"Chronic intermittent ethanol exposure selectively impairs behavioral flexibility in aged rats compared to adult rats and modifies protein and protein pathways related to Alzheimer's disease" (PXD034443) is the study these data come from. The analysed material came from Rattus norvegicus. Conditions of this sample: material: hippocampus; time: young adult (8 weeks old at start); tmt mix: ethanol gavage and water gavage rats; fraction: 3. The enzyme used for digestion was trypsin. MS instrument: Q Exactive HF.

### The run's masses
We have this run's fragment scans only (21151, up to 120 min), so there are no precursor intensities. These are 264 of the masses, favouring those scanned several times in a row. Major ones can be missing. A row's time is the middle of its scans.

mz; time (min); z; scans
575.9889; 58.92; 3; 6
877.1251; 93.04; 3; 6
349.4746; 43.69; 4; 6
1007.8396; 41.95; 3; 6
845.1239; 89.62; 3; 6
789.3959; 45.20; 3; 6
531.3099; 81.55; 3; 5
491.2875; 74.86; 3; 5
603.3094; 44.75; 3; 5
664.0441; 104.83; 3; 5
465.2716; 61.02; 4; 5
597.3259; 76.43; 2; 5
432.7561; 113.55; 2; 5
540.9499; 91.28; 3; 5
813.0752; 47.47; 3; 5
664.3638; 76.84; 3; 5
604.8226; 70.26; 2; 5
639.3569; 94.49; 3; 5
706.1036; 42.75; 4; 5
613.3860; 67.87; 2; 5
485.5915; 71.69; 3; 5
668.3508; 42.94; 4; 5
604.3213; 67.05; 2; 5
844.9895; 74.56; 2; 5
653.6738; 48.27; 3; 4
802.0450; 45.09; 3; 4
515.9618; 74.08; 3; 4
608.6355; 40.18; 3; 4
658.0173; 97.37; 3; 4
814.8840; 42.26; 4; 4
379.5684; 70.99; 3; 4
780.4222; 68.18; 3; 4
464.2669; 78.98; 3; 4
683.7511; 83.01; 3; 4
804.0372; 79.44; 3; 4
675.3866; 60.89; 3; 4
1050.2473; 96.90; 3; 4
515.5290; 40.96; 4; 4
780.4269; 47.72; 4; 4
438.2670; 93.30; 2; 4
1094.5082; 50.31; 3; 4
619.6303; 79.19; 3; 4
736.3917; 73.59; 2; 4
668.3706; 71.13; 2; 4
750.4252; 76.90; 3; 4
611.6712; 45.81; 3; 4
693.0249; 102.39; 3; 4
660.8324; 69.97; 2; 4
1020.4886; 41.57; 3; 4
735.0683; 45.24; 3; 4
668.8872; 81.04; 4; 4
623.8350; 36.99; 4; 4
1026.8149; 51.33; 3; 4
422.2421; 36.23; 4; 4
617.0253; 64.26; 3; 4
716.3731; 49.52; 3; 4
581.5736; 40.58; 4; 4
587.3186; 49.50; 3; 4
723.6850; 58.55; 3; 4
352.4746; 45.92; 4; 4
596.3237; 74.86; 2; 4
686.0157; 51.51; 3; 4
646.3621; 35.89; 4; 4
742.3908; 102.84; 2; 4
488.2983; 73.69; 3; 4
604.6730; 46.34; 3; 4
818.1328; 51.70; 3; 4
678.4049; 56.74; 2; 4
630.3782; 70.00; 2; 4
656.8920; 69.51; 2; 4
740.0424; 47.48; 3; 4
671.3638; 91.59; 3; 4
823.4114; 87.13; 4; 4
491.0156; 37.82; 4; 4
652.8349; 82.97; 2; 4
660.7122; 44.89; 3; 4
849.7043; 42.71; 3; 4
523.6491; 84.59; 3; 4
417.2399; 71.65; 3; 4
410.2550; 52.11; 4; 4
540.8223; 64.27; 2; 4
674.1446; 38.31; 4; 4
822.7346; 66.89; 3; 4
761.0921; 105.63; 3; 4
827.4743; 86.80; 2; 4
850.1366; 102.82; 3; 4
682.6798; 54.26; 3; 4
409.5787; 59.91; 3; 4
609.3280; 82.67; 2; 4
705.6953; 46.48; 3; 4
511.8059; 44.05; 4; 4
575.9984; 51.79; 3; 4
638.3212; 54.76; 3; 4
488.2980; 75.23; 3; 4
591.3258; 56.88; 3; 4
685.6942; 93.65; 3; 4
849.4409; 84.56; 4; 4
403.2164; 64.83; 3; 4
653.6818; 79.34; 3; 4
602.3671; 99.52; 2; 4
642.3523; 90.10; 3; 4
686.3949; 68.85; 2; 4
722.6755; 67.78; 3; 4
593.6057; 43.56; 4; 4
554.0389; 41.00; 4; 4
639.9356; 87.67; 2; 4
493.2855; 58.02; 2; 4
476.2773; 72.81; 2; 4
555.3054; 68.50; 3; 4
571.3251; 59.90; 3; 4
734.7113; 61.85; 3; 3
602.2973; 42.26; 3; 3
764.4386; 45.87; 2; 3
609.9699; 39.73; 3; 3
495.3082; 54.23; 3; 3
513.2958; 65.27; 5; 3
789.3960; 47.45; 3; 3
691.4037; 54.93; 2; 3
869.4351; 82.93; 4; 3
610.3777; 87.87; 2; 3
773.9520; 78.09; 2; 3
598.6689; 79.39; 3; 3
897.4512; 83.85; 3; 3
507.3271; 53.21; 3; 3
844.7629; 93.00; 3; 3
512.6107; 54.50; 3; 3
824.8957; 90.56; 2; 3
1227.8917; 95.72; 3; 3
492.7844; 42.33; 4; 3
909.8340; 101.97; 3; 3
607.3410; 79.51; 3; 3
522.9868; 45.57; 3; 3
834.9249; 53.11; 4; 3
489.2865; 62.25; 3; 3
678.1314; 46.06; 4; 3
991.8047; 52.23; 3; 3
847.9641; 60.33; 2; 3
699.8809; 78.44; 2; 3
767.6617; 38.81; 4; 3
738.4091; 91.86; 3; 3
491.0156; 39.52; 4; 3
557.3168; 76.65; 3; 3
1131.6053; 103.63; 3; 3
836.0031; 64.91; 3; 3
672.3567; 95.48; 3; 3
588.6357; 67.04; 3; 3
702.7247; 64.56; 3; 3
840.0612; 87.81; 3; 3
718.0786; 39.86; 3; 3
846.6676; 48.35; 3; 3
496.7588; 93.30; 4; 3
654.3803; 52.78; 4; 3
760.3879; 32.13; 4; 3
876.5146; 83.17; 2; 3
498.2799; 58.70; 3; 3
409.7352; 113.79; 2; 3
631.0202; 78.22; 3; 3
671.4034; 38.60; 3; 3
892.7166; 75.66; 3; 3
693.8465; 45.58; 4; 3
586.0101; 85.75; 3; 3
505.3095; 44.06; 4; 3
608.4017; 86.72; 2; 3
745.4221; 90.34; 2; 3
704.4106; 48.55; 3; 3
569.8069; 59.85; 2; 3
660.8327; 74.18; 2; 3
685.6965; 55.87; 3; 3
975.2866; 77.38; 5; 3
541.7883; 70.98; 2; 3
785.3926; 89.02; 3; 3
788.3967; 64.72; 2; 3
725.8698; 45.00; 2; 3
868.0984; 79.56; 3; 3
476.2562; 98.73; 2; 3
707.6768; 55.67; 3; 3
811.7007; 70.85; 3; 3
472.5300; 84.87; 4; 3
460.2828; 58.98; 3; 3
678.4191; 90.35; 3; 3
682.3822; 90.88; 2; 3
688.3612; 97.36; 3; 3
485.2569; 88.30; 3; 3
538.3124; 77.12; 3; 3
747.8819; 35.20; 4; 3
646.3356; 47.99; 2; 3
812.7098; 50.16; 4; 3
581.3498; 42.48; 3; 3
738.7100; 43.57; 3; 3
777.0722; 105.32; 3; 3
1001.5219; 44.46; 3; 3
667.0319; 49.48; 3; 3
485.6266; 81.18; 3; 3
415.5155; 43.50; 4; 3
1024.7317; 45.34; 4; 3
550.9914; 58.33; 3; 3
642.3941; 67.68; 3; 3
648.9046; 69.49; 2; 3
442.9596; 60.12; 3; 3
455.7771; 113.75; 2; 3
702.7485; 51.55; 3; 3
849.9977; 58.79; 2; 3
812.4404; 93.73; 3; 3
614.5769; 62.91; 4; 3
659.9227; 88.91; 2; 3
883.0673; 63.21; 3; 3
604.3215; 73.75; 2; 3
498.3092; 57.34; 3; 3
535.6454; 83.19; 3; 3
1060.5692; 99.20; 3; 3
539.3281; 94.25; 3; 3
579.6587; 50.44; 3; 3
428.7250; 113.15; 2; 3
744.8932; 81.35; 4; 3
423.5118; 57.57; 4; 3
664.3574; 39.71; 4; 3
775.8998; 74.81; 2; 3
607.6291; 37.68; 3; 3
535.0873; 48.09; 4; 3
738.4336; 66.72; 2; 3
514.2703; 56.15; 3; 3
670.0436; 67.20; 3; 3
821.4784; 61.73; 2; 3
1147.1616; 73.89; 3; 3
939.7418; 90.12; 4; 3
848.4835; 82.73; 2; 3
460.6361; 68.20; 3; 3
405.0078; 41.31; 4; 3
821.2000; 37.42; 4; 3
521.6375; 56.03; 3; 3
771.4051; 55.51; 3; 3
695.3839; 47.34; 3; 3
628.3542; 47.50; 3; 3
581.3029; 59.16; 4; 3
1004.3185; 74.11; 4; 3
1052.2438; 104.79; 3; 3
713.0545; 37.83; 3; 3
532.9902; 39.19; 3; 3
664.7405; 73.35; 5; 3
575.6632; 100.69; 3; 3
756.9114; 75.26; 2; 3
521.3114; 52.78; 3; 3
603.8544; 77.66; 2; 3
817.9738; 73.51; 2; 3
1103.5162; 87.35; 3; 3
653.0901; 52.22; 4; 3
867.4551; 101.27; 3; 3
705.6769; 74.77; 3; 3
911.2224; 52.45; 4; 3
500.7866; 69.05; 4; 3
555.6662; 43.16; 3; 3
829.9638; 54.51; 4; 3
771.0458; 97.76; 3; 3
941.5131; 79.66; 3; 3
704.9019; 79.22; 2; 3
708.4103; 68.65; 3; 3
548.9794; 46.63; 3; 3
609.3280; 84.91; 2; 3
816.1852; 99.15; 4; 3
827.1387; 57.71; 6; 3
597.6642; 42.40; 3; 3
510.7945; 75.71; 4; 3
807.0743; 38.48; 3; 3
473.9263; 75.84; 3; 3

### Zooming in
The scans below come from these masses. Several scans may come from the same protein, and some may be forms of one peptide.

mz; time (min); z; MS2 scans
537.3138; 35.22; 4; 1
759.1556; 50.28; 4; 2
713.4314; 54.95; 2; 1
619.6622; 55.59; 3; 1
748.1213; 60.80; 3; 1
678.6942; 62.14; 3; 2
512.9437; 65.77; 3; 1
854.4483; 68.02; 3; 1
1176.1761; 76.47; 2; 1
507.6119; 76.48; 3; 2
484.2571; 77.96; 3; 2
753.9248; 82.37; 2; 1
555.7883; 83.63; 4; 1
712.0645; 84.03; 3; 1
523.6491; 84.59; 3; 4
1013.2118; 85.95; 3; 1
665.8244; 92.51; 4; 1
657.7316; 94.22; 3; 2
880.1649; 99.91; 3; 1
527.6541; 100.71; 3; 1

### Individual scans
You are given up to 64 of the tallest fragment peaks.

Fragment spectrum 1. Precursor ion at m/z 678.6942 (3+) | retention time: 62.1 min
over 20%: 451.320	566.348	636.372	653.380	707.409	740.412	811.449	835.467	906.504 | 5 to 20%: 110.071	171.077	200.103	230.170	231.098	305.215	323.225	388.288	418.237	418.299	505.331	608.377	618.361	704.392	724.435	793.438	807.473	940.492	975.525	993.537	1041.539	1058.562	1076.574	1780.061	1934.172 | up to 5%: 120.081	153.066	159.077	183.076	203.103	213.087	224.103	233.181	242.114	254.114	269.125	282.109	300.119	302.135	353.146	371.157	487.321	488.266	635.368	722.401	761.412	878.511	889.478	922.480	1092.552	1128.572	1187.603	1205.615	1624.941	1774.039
Hits:
1. (+304.21)-LSMAQASTEASSDK(+304.21) (0.99)
Protein: Protein-arginine deiminase type-2 (Padi2, P20717)
Annotated peaks:
159.077 int AS
200.103 int AQ
203.103 int TE-28
213.087 int TE-18
231.098 int TE
302.135 int TEA
305.215 cleaved tag
418.299 b1
451.320 y1
487.321 b2-18
505.331 b2
566.348 y2
608.377 a3
618.361 b3-18
635.368 y3-18
636.372 b3
653.380 y3
707.409 b4
722.401 y4-18
740.412 y4
793.438 y5-18
807.473 a5
811.449 y5
835.467 b5
878.511 a6
889.478 b6-17
906.504 b6
922.480 y6-18
940.492 y6
975.525 b7-18
993.537 b7
1041.539 y7
1076.574 b8-18
1128.572 y8
1205.615 b9-18

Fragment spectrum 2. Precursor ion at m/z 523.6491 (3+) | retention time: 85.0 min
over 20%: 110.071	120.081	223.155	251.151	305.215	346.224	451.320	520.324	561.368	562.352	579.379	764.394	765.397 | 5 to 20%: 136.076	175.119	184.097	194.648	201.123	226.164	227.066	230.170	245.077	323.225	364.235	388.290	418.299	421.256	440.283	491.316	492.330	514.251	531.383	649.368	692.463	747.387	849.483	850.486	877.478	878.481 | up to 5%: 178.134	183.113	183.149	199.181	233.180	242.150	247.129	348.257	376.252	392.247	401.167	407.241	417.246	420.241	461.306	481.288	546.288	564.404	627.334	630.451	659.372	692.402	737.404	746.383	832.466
Hits:
1. HLLGVEDLLQK(+304.21) (0.99)
Protein: Spectrin beta chain (Sptbn1, A6JQC5)
Annotated peaks:
110.071 imm(H)
223.155 a2
226.164 y1^2
227.066 int ED-18
242.150 int LQ
245.077 int ED
251.151 b2
305.215 cleaved tag
346.224 b3-18
364.235 b3
401.167 int GVED
421.256 b4
451.320 y1
492.330 a5
520.324 b5
561.368 y2-18
562.352 y2-17
579.379 y2
649.368 b6
692.463 y3
746.383 b7-18
764.394 b7
849.483 a8
877.478 b8

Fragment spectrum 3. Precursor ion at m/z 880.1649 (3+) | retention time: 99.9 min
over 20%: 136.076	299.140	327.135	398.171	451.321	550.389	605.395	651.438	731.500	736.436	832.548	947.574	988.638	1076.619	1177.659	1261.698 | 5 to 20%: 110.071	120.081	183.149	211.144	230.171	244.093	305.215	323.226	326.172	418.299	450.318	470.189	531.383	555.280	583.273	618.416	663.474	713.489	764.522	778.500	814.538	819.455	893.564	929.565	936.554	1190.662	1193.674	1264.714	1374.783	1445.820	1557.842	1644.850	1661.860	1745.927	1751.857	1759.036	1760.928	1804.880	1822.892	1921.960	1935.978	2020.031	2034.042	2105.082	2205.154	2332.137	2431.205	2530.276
Hits:
1. (+304.21)-LISLTDENALAGNEELTVK(+304.21) (0.99)
Protein: Endoplasmin (Hsp90b1, Q66HD0)
Annotated peaks:
244.093 int EN
305.215 cleaved tag
418.299 b1
451.321 y1
531.383 b2
550.389 y2
618.416 b3
651.438 y3
713.489 b4-18
731.500 b4
764.522 y4
814.538 b5-18
832.548 b5
893.564 y5
929.565 b6-18
947.574 b6
1076.619 b7
1190.662 b8
1193.674 y8
1261.698 b9
1264.714 y9
1374.783 b10
1445.820 b11
1745.927 b14

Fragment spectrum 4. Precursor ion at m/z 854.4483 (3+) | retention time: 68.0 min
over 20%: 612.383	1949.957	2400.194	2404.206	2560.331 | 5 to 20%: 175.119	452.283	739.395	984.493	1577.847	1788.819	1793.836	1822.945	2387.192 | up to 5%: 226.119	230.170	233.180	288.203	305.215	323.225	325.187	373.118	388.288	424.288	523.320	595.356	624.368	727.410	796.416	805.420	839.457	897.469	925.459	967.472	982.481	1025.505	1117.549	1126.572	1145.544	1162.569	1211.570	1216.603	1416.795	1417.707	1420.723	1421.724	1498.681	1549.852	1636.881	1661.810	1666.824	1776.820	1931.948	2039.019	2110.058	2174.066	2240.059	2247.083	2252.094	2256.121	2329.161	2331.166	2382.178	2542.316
Hits:
1. (+304.21)-FATDGEGYK(+304.21)PC(+57.02)DPQVIR (0.99)
Protein: Spectrin beta chain (Sptbn1, A6JQC5)
Annotated peaks:
175.119 y1
226.119 int PQ
288.203 y2
305.215 cleaved tag
325.187 int PQV
373.118 int PC(+57.02)D
424.288 a1
452.283 b1
523.320 b2
595.356 y5-17
612.383 y5
624.368 b3
727.410 y6
739.395 b4
796.416 b5
805.420 int K(+304.21)PC(+57.02)D
897.469 a6
925.459 b6
967.472 y8-17
982.481 b7
984.493 y8
1117.549 a8
1145.544 b8
1416.795 y9
1549.852 a9
1577.847 b9
1636.881 y11
1822.945 y13
1931.948 b12-18
1949.957 b12
2039.019 y15
2110.058 y16
2256.121 b15-18

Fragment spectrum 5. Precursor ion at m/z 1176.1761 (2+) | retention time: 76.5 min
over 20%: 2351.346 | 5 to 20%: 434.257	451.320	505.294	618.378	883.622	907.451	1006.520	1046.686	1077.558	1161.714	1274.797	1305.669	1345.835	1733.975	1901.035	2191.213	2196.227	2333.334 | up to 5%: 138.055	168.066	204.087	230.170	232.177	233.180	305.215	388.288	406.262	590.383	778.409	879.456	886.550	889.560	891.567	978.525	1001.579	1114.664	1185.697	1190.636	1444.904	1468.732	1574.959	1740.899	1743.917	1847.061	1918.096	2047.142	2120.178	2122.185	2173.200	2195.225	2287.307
Hits:
1. (+304.21)-EAIC(+57.02)EVALDYK(+304.21)K(+304.21) (0.99)
Protein: Spectrin beta chain (Sptbn1, A6JQC5)
Annotated peaks:
305.215 cleaved tag
406.262 a1
434.257 b1
451.320 y1
505.294 b2
590.383 a3
618.378 b3
778.409 b4
879.456 a5
883.622 y2
907.451 b5
978.525 a6
1006.520 b6
1046.686 y3
1077.558 b7
1161.714 y4
1190.636 b8
1274.797 y5
1305.669 b9
1345.835 y6
1444.904 y7
1468.732 b10
1733.975 y9
1847.061 y10
1901.035 b11
1918.096 y11
2351.346 prec

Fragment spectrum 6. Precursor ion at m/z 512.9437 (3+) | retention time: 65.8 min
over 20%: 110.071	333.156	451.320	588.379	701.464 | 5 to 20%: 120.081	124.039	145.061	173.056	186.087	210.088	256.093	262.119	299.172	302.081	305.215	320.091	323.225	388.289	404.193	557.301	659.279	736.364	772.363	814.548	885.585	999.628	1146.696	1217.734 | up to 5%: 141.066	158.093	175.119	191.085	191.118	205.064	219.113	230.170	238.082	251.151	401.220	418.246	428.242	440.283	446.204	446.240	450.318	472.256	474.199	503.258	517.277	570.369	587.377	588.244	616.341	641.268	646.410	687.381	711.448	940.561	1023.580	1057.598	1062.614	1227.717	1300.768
Hits:
1. DGM(+15.99)AFNALIHK(+304.21) (0.99)
Protein: Spectrin beta chain (Sptbn1, A6JQC5)
Annotated peaks:
110.071 imm(H)
120.081 imm(F)
145.061 a2
158.093 int NA-28
173.056 b2
186.087 int NA
191.118 int AF-28
205.064 int GM(+15.99)
219.113 int AF
251.151 int IH
256.093 b3-64
262.119 int FN
299.172 int NAL
302.081 b3-18
305.215 cleaved tag
320.091 b3
333.156 int AFN
404.193 int AFNA
446.240 int FNAL
451.320 y1
474.199 b5-64
570.369 y2-18
588.244 b6-64
588.379 y2
659.279 b7-64
701.464 y3
772.363 b8-64
814.548 y4
885.585 y5
999.628 y6
1146.696 y7
1217.734 y8
1300.768 y9-64

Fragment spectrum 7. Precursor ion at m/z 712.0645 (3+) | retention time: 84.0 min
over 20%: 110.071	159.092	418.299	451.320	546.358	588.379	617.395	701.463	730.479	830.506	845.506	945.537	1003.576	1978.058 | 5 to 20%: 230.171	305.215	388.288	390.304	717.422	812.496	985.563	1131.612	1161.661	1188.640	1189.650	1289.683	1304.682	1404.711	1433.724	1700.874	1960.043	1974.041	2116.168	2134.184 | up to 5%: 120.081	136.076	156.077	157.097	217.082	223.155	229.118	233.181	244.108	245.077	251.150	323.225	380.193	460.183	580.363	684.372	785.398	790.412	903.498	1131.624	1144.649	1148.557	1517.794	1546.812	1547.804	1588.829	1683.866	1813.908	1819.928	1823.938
Hits:
1. (+304.21)-LQALDTGWN(+0.98)ELHK(+304.21) (0.99)
Protein: Spectrin beta chain (Sptbn1, A6JQC5)
Annotated peaks:
110.071 imm(H)
159.092 imm(W)
217.082 int DT
223.155 int LH-28
229.118 int LD
244.108 int GW
245.077 int N(+0.98)E
251.150 int LH
305.215 cleaved tag
380.193 int ELH
390.304 a1
418.299 b1
451.320 y1
460.183 int DTGW
546.358 b2
588.379 y2
617.395 b3
701.463 y3
730.479 b4
812.496 y4-18
830.506 y4
845.506 b5
945.537 y5
985.563 b7-18
1003.576 b7
1131.612 y6
1161.661 a8
1188.640 y7
1189.650 b8
1289.683 y8
1304.682 b9
1404.711 y9
1433.724 b10
1517.794 y10
1546.812 b11
1547.804 b11 M+1
1588.829 y11
1683.866 b12
2134.184 prec

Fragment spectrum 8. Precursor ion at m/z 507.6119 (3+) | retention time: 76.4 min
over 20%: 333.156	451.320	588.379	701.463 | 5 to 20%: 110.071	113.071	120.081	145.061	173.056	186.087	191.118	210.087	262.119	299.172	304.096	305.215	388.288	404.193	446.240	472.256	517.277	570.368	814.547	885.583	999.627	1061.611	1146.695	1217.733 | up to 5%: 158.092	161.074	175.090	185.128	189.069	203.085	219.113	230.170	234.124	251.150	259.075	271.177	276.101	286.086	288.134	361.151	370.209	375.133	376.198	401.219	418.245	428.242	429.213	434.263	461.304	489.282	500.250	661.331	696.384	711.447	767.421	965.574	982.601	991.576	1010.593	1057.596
Against scan 6, this peptide measures about 16.00 Da lighter. Recurring here: that scan's y1, y2, y3, y4, y5, y6, y7 and y8. Shifted by that mass: that scan's b3 to 304.096.
Hits:
1. DGMAFNALIHK(+304.21) (0.99)
Protein: Spectrin beta chain (Sptbn1, A6JQC5)
Annotated peaks:
110.071 imm(H)
120.081 imm(F)
145.061 a2
158.092 int NA-28
161.074 int GM-28
173.056 b2
175.090 int MA-28
185.128 int AL
186.087 int NA
189.069 int GM
191.118 int AF-28
203.085 int MA
219.113 int AF
234.124 int FN-28
251.150 int IH
262.119 int FN
276.101 a3
286.086 b3-18
299.172 int NAL
304.096 b3
305.215 cleaved tag
333.156 int AFN
375.133 b4
404.193 int AFNA
446.240 int FNAL
451.320 y1
570.368 y2-18
588.379 y2
701.463 y3
814.547 y4
885.583 y5
982.601 y6-17
999.627 y6
1146.695 y7
1217.733 y8

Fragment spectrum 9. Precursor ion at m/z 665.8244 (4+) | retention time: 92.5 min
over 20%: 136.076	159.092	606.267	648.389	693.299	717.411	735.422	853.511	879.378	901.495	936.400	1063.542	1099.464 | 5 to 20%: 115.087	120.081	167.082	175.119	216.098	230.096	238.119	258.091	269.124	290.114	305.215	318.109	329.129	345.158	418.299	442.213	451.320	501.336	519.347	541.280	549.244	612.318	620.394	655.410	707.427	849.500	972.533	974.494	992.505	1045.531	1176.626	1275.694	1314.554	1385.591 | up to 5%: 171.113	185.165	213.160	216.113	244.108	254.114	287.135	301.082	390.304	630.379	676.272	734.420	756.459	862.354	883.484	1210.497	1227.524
Hits:
1. (+304.21)-LTESPC(+57.02)ALVASQYGWSGNMER (0.99)
Protein: Endoplasmin (Hsp90b1, Q66HD0)
Annotated peaks:
136.076 imm(Y)
159.092 imm(W)
171.113 int VA
175.119 y1
185.165 int LV-28
213.160 int LV
216.098 int SQ
216.113 int GW-28
230.096 int PC(+57.02)-28
244.108 int GW
258.091 int PC(+57.02)
287.135 y2-17
305.215 cleaved tag
329.129 int PC(+57.02)A
345.158 int C(+57.02)AL
390.304 a1
418.299 b1
442.213 int PC(+57.02)AL
501.336 b2-18
519.347 b2
541.280 int PC(+57.02)ALV
549.244 y4
606.267 y5
612.318 int PC(+57.02)ALVA
620.394 a3
630.379 b3-18
648.389 b3
676.272 y6-17
693.299 y6
707.427 a4
717.411 b4-18
735.422 b4
862.354 y7-17
879.378 y7
936.400 y8
974.494 b6-18
992.505 b6
1045.531 b7-18
1063.542 b7
1099.464 y9
1176.626 b8
1210.497 y10-17
1227.524 y10
1275.694 b9
1314.554 y11
1385.591 y12

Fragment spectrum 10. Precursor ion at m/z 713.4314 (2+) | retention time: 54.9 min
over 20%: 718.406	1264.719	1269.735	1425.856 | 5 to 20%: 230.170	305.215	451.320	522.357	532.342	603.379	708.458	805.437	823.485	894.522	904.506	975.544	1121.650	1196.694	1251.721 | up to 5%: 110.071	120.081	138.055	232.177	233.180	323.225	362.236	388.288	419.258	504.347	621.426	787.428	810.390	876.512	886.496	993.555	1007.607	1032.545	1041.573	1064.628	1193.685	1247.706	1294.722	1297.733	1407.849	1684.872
Hits:
1. (+304.21)-GGIADSVAK(+304.21) (0.99)
Protein: Rab3 GTPase-activating protein non-catalytic subunit (Rab3gap2, Q5U1Z0)
Annotated peaks:
305.215 cleaved tag
362.236 b1
419.258 b2
451.320 y1
504.347 a3
522.357 y2
532.342 b3
603.379 b4
621.426 y3
708.458 y4
718.406 b5
787.428 b6-18
805.437 b6
823.485 y5
876.512 y6-18
886.496 b7-18
894.522 y6
904.506 b7
975.544 b8
1007.607 y7
1064.628 y8
1425.856 prec

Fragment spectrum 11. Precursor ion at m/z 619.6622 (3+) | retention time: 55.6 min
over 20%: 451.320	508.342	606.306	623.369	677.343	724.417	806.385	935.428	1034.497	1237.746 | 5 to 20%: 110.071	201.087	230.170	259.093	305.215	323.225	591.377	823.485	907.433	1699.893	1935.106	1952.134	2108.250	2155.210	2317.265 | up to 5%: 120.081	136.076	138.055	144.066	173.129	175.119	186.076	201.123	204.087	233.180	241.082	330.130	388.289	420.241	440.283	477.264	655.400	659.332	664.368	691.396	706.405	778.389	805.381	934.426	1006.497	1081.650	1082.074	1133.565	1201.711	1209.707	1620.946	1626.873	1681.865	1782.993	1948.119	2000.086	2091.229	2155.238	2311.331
Hits:
1. (+304.21)-DGEAEEVVTN(+0.98)GK(+304.21) (0.99)
Protein: Protein-arginine deiminase type-2 (Padi2, P20717)
Annotated peaks:
173.129 int VT-28
201.087 int EA
201.123 int VT
241.082 int EE-18
259.093 int EE
305.215 cleaved tag
330.130 int EAE
420.241 b1
451.320 y1
477.264 b2
508.342 y2
606.306 b3
623.369 y3
659.332 b4-18
677.343 b4
706.405 y4-18
724.417 y4
778.389 a5
806.385 b5
823.485 y5
907.433 a6
935.428 b6
1006.497 a7
1034.497 b7
1133.565 b8

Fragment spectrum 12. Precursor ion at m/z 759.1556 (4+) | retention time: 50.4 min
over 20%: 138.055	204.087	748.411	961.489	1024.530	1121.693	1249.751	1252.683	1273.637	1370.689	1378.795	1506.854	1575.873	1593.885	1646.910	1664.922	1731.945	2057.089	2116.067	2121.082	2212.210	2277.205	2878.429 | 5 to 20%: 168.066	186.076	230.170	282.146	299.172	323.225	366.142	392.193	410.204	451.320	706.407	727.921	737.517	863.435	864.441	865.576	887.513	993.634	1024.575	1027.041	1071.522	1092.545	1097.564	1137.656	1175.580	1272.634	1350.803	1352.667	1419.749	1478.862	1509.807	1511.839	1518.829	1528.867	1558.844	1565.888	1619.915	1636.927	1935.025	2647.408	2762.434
Hits:
1. (+304.21)-K(+304.21)QQQQEQSAPPSQPDGQLQFR (0.99)
Protein: Nucleobindin-1 (Nucb1, Q63083)
Annotated peaks:
282.146 int PPS
299.172 int GQL
410.204 int PPSQ
737.517 b1
748.411 y6
863.435 y7
865.576 b2
993.634 b3
1071.522 y9-17
1121.693 b4
1175.580 y10
1249.751 b5
1272.634 y11
1350.803 a6
1352.667 y12-17
1378.795 b6
1478.862 a7
1506.854 b7
1565.888 a8
1575.873 b8-18
1593.885 b8
1636.927 a9
1646.910 b9-18
1664.922 b9
2057.089 b13-17

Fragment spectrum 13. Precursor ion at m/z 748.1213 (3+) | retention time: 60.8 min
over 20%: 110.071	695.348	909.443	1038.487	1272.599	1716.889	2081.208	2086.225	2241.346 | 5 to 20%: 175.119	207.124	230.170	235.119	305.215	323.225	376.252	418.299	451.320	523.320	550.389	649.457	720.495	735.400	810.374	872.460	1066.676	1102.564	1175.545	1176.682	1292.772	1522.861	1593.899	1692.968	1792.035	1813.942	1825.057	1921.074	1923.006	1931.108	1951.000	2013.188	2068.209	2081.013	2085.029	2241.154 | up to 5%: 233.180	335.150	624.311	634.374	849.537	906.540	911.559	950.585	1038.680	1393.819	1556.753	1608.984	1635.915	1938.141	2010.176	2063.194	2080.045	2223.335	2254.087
Hits:
1. (+304.21)-ISEK(+304.21)PETEAVVK(+304.21) (0.99)
Protein: Spectrin beta chain (Sptbn1, A6JQC5)
Annotated peaks:
305.215 cleaved tag
418.299 b1
451.320 y1
550.389 y2
634.374 b3
649.457 y3
720.495 y4
849.537 y5
950.585 y6
1038.680 a4
1066.676 b4
1176.682 y8
1292.772 b6
1393.819 b7
1522.861 b8
1593.899 b9
1608.984 y9
1692.968 b10
1792.035 b11
1825.057 y11

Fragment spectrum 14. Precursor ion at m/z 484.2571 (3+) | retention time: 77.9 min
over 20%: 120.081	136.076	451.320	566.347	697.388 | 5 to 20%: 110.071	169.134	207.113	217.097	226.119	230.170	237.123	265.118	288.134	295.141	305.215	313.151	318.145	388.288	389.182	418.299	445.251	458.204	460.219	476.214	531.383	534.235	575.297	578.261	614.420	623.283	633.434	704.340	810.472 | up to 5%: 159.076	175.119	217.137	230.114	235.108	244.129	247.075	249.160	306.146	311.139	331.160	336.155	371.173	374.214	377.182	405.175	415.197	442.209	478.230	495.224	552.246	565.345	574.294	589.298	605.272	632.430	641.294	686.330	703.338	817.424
Hits:
1. FSAATYLMDK(+304.21) (0.99)
Protein: Rab3 GTPase-activating protein non-catalytic subunit (Rab3gap2, Q5U1Z0)
Annotated peaks:
120.081 imm(F)
136.076 imm(Y)
159.076 int SA
207.113 a2
217.097 b2-18
226.119 int AAT-18
230.114 int SAA
235.108 b2
237.123 int TY-28
244.129 int AAT
247.075 int MD
265.118 int TY
288.134 b3-18
305.215 cleaved tag
306.146 b3
318.145 int ATY-18
331.160 int SAAT
336.155 int ATY
377.182 b4
451.320 y1
460.219 b5-18
478.230 b5
566.347 y2
623.283 b6-18
641.294 b6
697.388 y3
810.472 y4

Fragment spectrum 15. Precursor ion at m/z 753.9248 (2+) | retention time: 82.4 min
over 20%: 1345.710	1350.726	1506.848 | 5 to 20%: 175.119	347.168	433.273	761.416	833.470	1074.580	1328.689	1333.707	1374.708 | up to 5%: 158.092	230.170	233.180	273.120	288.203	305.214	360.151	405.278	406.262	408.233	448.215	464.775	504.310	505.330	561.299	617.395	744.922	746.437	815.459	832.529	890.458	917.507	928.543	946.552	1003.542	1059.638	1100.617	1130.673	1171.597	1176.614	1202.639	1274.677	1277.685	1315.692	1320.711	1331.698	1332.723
Hits:
1. (+304.21)-QALESILASDR (0.99)
Protein: Rab3 GTPase-activating protein non-catalytic subunit (Rab3gap2, Q5U1Z0)
Annotated peaks:
158.092 y1-17
175.119 y1
273.120 y2-17
305.214 cleaved tag
360.151 y3-17
405.278 a1
433.273 b1
448.215 y4
504.310 b2
561.299 y5
617.395 b3
744.922 prec-18^2
746.437 b4
761.416 y7
815.459 b5-18
833.470 b5
890.458 y8
928.543 b6-18
946.552 b6
1003.542 y9
1059.638 b7
1074.580 y10
1130.673 b8
1332.723 b10
1506.848 prec

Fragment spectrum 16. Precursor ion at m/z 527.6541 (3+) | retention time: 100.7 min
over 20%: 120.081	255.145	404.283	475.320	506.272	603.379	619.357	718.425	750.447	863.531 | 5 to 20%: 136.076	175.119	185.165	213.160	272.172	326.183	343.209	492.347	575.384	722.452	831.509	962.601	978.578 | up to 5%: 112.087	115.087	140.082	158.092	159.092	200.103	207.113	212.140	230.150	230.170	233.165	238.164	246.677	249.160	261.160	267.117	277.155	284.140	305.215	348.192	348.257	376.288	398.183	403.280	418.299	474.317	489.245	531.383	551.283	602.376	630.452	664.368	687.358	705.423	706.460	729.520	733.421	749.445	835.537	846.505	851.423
Hits:
1. (+304.21)-VAQFLVIYAPR (0.99)
Protein: Rab3 GTPase-activating protein non-catalytic subunit (Rab3gap2, Q5U1Z0)
Annotated peaks:
112.087 imm(R-17)
120.081 imm(F)
136.076 imm(Y)
158.092 y1-17
175.119 y1
185.165 int LV-28
200.103 int AQ
213.160 int LV
233.165 int FL-28
249.160 int IY-28
255.145 y2-17
261.160 int FL
272.172 y2
277.155 int IY
305.215 cleaved tag
326.183 y3-17
343.209 y3
348.192 int IYA
376.288 a1
404.283 b1
475.320 b2
489.245 y4-17
506.272 y4
575.384 a3
603.379 b3
619.357 y5
718.425 y6
722.452 a4
733.421 b4-17
750.447 b4
831.509 y7
835.537 a5
846.505 b5-17
863.531 b5
962.601 b6
978.578 y8

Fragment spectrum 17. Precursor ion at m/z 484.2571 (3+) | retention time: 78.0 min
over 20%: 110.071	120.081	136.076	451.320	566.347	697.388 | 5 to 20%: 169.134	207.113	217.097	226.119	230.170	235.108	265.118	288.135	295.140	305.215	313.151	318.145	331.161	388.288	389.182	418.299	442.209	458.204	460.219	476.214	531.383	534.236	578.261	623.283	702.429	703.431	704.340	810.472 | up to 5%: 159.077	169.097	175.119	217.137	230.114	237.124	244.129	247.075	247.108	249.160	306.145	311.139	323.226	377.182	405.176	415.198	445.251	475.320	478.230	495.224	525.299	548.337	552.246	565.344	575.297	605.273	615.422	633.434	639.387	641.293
The same precursor as scan 14 and at about the same time. Recurring here: scan 14's b3, b4, b5, b6, y1, y2, y3 and y4.
Hits:
1. FSAATYLMDK(+304.21) (0.99)
Protein: Rab3 GTPase-activating protein non-catalytic subunit (Rab3gap2, Q5U1Z0)
Annotated peaks:
120.081 imm(F)
136.076 imm(Y)
159.077 int SA
207.113 a2
217.097 b2-18
226.119 int AAT-18
230.114 int SAA
235.108 b2
237.124 int TY-28
244.129 int AAT
247.075 int MD
247.108 int TY-18
265.118 int TY
288.135 b3-18
305.215 cleaved tag
306.145 b3
331.161 int SAAT
377.182 b4
451.320 y1
460.219 b5-18
478.230 b5
548.337 y2-18
566.347 y2
623.283 b6-18
641.293 b6
697.388 y3
810.472 y4

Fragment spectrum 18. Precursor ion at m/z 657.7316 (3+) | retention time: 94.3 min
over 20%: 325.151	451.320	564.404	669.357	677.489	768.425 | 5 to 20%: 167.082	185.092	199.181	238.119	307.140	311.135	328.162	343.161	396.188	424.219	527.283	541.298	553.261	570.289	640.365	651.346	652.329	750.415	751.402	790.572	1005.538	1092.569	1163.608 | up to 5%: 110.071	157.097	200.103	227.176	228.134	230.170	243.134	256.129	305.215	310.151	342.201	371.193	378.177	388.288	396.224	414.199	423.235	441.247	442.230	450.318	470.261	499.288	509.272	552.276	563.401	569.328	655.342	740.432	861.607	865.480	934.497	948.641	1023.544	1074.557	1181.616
Hits:
1. QAQIEVVPSASALIIK(+304.21) (0.99)
Protein: Large ribosomal subunit protein uL11 (Rpl12, P23358)
Annotated peaks:
157.097 int PS-28
167.082 int PS-18
185.092 int PS
199.181 int LI-28
200.103 b2
227.176 int LI
238.119 int PSA-18
243.134 int IE
256.129 int PSA
305.215 cleaved tag
310.151 b3-18
311.135 b3-17
328.162 b3
342.201 int IEV
343.161 int PSAS
371.193 int QIE
414.199 int PSASA
423.235 b4-18
424.219 b4-17
441.247 b4
442.230 int AQIE
451.320 y1
470.261 int QIEV
527.283 int PSASAL
552.276 b5-18
553.261 b5-17
564.404 y2
570.289 b5
651.346 b6-18
652.329 b6-17
669.357 b6
677.489 y3
740.432 a7
750.415 b7-18
751.402 b7-17
768.425 b7
790.572 y4
861.607 y5
865.480 b8
934.497 b9-18
948.641 y6
1005.538 b10-18
1023.544 b10
1092.569 b11-18
1163.608 b12-18
1181.616 b12

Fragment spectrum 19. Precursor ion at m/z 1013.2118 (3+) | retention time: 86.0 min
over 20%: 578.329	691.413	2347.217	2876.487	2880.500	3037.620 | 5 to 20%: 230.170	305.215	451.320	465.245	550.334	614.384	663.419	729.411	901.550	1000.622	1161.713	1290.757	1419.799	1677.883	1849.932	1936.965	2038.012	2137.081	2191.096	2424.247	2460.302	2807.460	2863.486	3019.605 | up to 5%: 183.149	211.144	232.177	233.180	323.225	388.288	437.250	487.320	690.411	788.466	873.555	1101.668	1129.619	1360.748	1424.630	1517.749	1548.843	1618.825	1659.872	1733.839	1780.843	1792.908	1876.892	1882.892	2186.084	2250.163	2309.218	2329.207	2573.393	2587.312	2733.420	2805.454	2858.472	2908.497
Hits:
1. (+304.21)-C(+57.02)ILPLVTSGDEEEEK(+304.21)DYK(+304.21) (0.99)
Protein: Endoplasmic reticulum lectin (Erlec1, A6JQD3)
Annotated peaks:
183.149 int LP-28
211.144 int LP
305.215 cleaved tag
437.250 a1
451.320 y1
465.245 b1
550.334 a2
578.329 b2
614.384 y2
663.419 a3
691.413 b3
729.411 y3
788.466 b4
873.555 a5
901.550 b5
1000.622 b6
1101.668 b7
1161.713 y4
1290.757 y5
1360.748 b10
1419.799 y6
1548.843 y7
1618.825 b12
1659.872 y8-18
1677.883 y8
1792.908 y9
1849.932 y10
1936.965 y11
2038.012 y12
2137.081 y13
2250.163 y14
2309.218 b15
2329.207 y15-18
2347.217 y15
2424.247 b16
2460.302 y16
2573.393 y17
2587.312 b17
3037.620 prec

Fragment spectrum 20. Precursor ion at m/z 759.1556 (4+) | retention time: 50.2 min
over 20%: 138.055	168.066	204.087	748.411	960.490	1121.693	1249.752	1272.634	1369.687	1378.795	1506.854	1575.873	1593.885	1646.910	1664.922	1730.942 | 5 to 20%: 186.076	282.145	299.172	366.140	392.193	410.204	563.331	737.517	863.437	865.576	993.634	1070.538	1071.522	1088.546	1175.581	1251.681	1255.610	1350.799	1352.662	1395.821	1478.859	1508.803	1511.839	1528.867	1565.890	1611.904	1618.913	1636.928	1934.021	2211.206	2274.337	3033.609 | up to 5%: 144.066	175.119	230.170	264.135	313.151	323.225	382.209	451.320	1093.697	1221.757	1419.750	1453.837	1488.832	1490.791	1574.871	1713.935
Same precursor as scan 12 and at about the same time. Recurring here: that scan's b6, b7, b8, b9, y6, y7, y10 and y11.
Hits:
1. (+304.21)-K(+304.21)QQQQEQSAPPSQPDGQLQFR (0.99)
Protein: Nucleobindin-1 (Nucb1, Q63083)
Annotated peaks:
175.119 y1
264.135 int PPS-18
282.145 int PPS
299.172 int GQL
313.151 int PSQ
410.204 int PPSQ
563.331 y4
737.517 b1
748.411 y6
863.437 y7
865.576 b2
960.490 y8
993.634 b3
1070.538 y9-18
1071.522 y9-17
1088.546 y9
1093.697 a4
1121.693 b4
1175.581 y10
1221.757 a5
1249.752 b5
1255.610 y11-17
1272.634 y11
1350.799 a6
1352.662 y12-17
1369.687 y12
1378.795 b6
1478.859 a7
1488.832 b7-18
1506.854 b7
1565.890 a8
1575.873 b8-18
1593.885 b8
1636.928 a9
1646.910 b9-18
1664.922 b9
3033.609 prec

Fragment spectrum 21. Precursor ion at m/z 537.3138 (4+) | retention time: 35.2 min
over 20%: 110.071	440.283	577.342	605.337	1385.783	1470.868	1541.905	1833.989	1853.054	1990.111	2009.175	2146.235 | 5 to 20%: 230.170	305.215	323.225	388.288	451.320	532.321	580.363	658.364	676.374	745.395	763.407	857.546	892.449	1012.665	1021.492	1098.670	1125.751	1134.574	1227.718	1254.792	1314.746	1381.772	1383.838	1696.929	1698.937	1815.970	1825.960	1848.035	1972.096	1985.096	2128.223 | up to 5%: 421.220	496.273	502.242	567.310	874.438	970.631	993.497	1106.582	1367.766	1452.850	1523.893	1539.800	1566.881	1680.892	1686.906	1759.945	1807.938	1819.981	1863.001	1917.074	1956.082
Hits:
1. (+304.21)-HYASEEIK(+304.21)EK(+304.21) (0.99)
Protein: Spectrin beta chain (Sptbn1, A6JQC5)
Annotated peaks:
110.071 imm(H)
305.215 cleaved tag
451.320 y1
502.242 b6-18^2
577.342 a2
580.363 y2
605.337 b2
658.364 b3-18
676.374 b3
745.395 b4-18
763.407 b4
874.438 b5-18
892.449 b5
993.497 a6
1012.665 y3
1021.492 b6
1106.582 a7
1125.751 y4
1134.574 b7
1254.792 y5
1383.838 y6
1452.850 y7-18
1470.868 y7
1523.893 y8-18
1541.905 y8
1566.881 b8
2146.235 prec

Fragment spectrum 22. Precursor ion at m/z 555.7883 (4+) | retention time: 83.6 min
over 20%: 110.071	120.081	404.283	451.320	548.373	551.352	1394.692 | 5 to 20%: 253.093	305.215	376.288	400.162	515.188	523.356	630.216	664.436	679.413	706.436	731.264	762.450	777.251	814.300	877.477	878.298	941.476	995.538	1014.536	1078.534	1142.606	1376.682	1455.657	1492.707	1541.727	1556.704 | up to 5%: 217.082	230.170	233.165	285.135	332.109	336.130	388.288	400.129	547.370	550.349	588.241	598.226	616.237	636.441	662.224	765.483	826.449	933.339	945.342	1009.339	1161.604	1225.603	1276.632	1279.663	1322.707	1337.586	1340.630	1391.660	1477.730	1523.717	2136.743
Hits:
1. (+304.21)-VFITDDFHDM(+15.99)MPK(+304.21) (0.99)
Protein: Endoplasmin (Hsp90b1, Q66HD0)
Annotated peaks:
110.071 imm(H)
120.081 imm(F)
217.082 int TD
253.093 int HD
285.135 int FH
305.215 cleaved tag
332.109 int TDD
376.288 a1
400.129 int HDM(+15.99)
400.162 int DFH
404.283 b1
451.320 y1
515.188 int DDFH
523.356 a2
548.373 y2
551.352 b2
636.441 a3
664.436 b3
679.413 y3
762.450 y4-64
765.483 b4
826.449 y4
877.477 y5-64
941.476 y5
995.538 b6
1014.536 y6-64
1078.534 y6
1142.606 b7
1161.604 y7-64
1225.603 y7
1276.632 y8-64
1279.663 b8
1340.630 y8
1376.682 b9-18
1391.660 y9-64
1394.692 b9
1455.657 y9
1477.730 b10-64
1492.707 y10-64
1523.717 b10-18
1541.727 b10
1556.704 y10

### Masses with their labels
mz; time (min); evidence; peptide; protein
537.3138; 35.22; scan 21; (+304.21)-HYASEEIK(+304.21)EK(+304.21); Sptbn1
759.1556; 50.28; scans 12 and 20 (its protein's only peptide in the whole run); (+304.21)-K(+304.21)QQQQEQSAPPSQPDGQLQFR; Nucb1 (rests on one peptide)
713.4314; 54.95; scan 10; (+304.21)-GGIADSVAK(+304.21); Rab3gap2
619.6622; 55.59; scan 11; (+304.21)-DGEAEEVVTN(+0.98)GK(+304.21); Padi2
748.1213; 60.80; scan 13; (+304.21)-ISEK(+304.21)PETEAVVK(+304.21); Sptbn1
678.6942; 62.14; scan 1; (+304.21)-LSMAQASTEASSDK(+304.21); Padi2
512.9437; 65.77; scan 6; DGM(+15.99)AFNALIHK(+304.21); Sptbn1
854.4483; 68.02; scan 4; (+304.21)-FATDGEGYK(+304.21)PC(+57.02)DPQVIR; Sptbn1
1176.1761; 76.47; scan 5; (+304.21)-EAIC(+57.02)EVALDYK(+304.21)K(+304.21); Sptbn1
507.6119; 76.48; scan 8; DGMAFNALIHK(+304.21); Sptbn1
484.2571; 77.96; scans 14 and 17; FSAATYLMDK(+304.21); Rab3gap2
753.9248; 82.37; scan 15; (+304.21)-QALESILASDR; Rab3gap2
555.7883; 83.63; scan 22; (+304.21)-VFITDDFHDM(+15.99)MPK(+304.21); Hsp90b1
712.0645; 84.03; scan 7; (+304.21)-LQALDTGWN(+0.98)ELHK(+304.21); Sptbn1
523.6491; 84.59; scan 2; HLLGVEDLLQK(+304.21); Sptbn1
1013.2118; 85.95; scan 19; (+304.21)-C(+57.02)ILPLVTSGDEEEEK(+304.21)DYK(+304.21); Erlec1
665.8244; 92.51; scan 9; (+304.21)-LTESPC(+57.02)ALVASQYGWSGNMER; Hsp90b1
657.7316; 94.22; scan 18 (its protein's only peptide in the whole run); QAQIEVVPSASALIIK(+304.21); Rpl12 (rests on one peptide)
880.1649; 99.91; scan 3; (+304.21)-LISLTDENALAGNEELTVK(+304.21); Hsp90b1
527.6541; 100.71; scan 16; (+304.21)-VAQFLVIYAPR; Rab3gap2

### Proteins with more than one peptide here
- Scans 1 and 11: 2 peptides of Protein-arginine deiminase type-2 (Padi2, P20717). These scans cover residues 55-66 and 79-92 of its 665 residues.
- Scans 2, 4, 5, 6, 7, 8, 13 and 21: 7 peptides of Spectrin beta chain (Sptbn1, A6JQC5). These scans cover residues 204-214, 559-569, 594-610, 1144-1156, 1341-1352, 1982-1991 and 2258-2269 of its 2363 residues.
- Scans 3, 9 and 22: 3 peptides of Endoplasmin (Hsp90b1, Q66HD0). These scans cover residues 117-135, 416-428 and 640-660 of its 804 residues.
- Scans 10, 14, 15, 16 and 17: 4 peptides of Rab3 GTPase-activating protein non-catalytic subunit (Rab3gap2, Q5U1Z0). These scans cover residues 459-469, 591-601, 934-942 and 1064-1073 of its 1386 residues.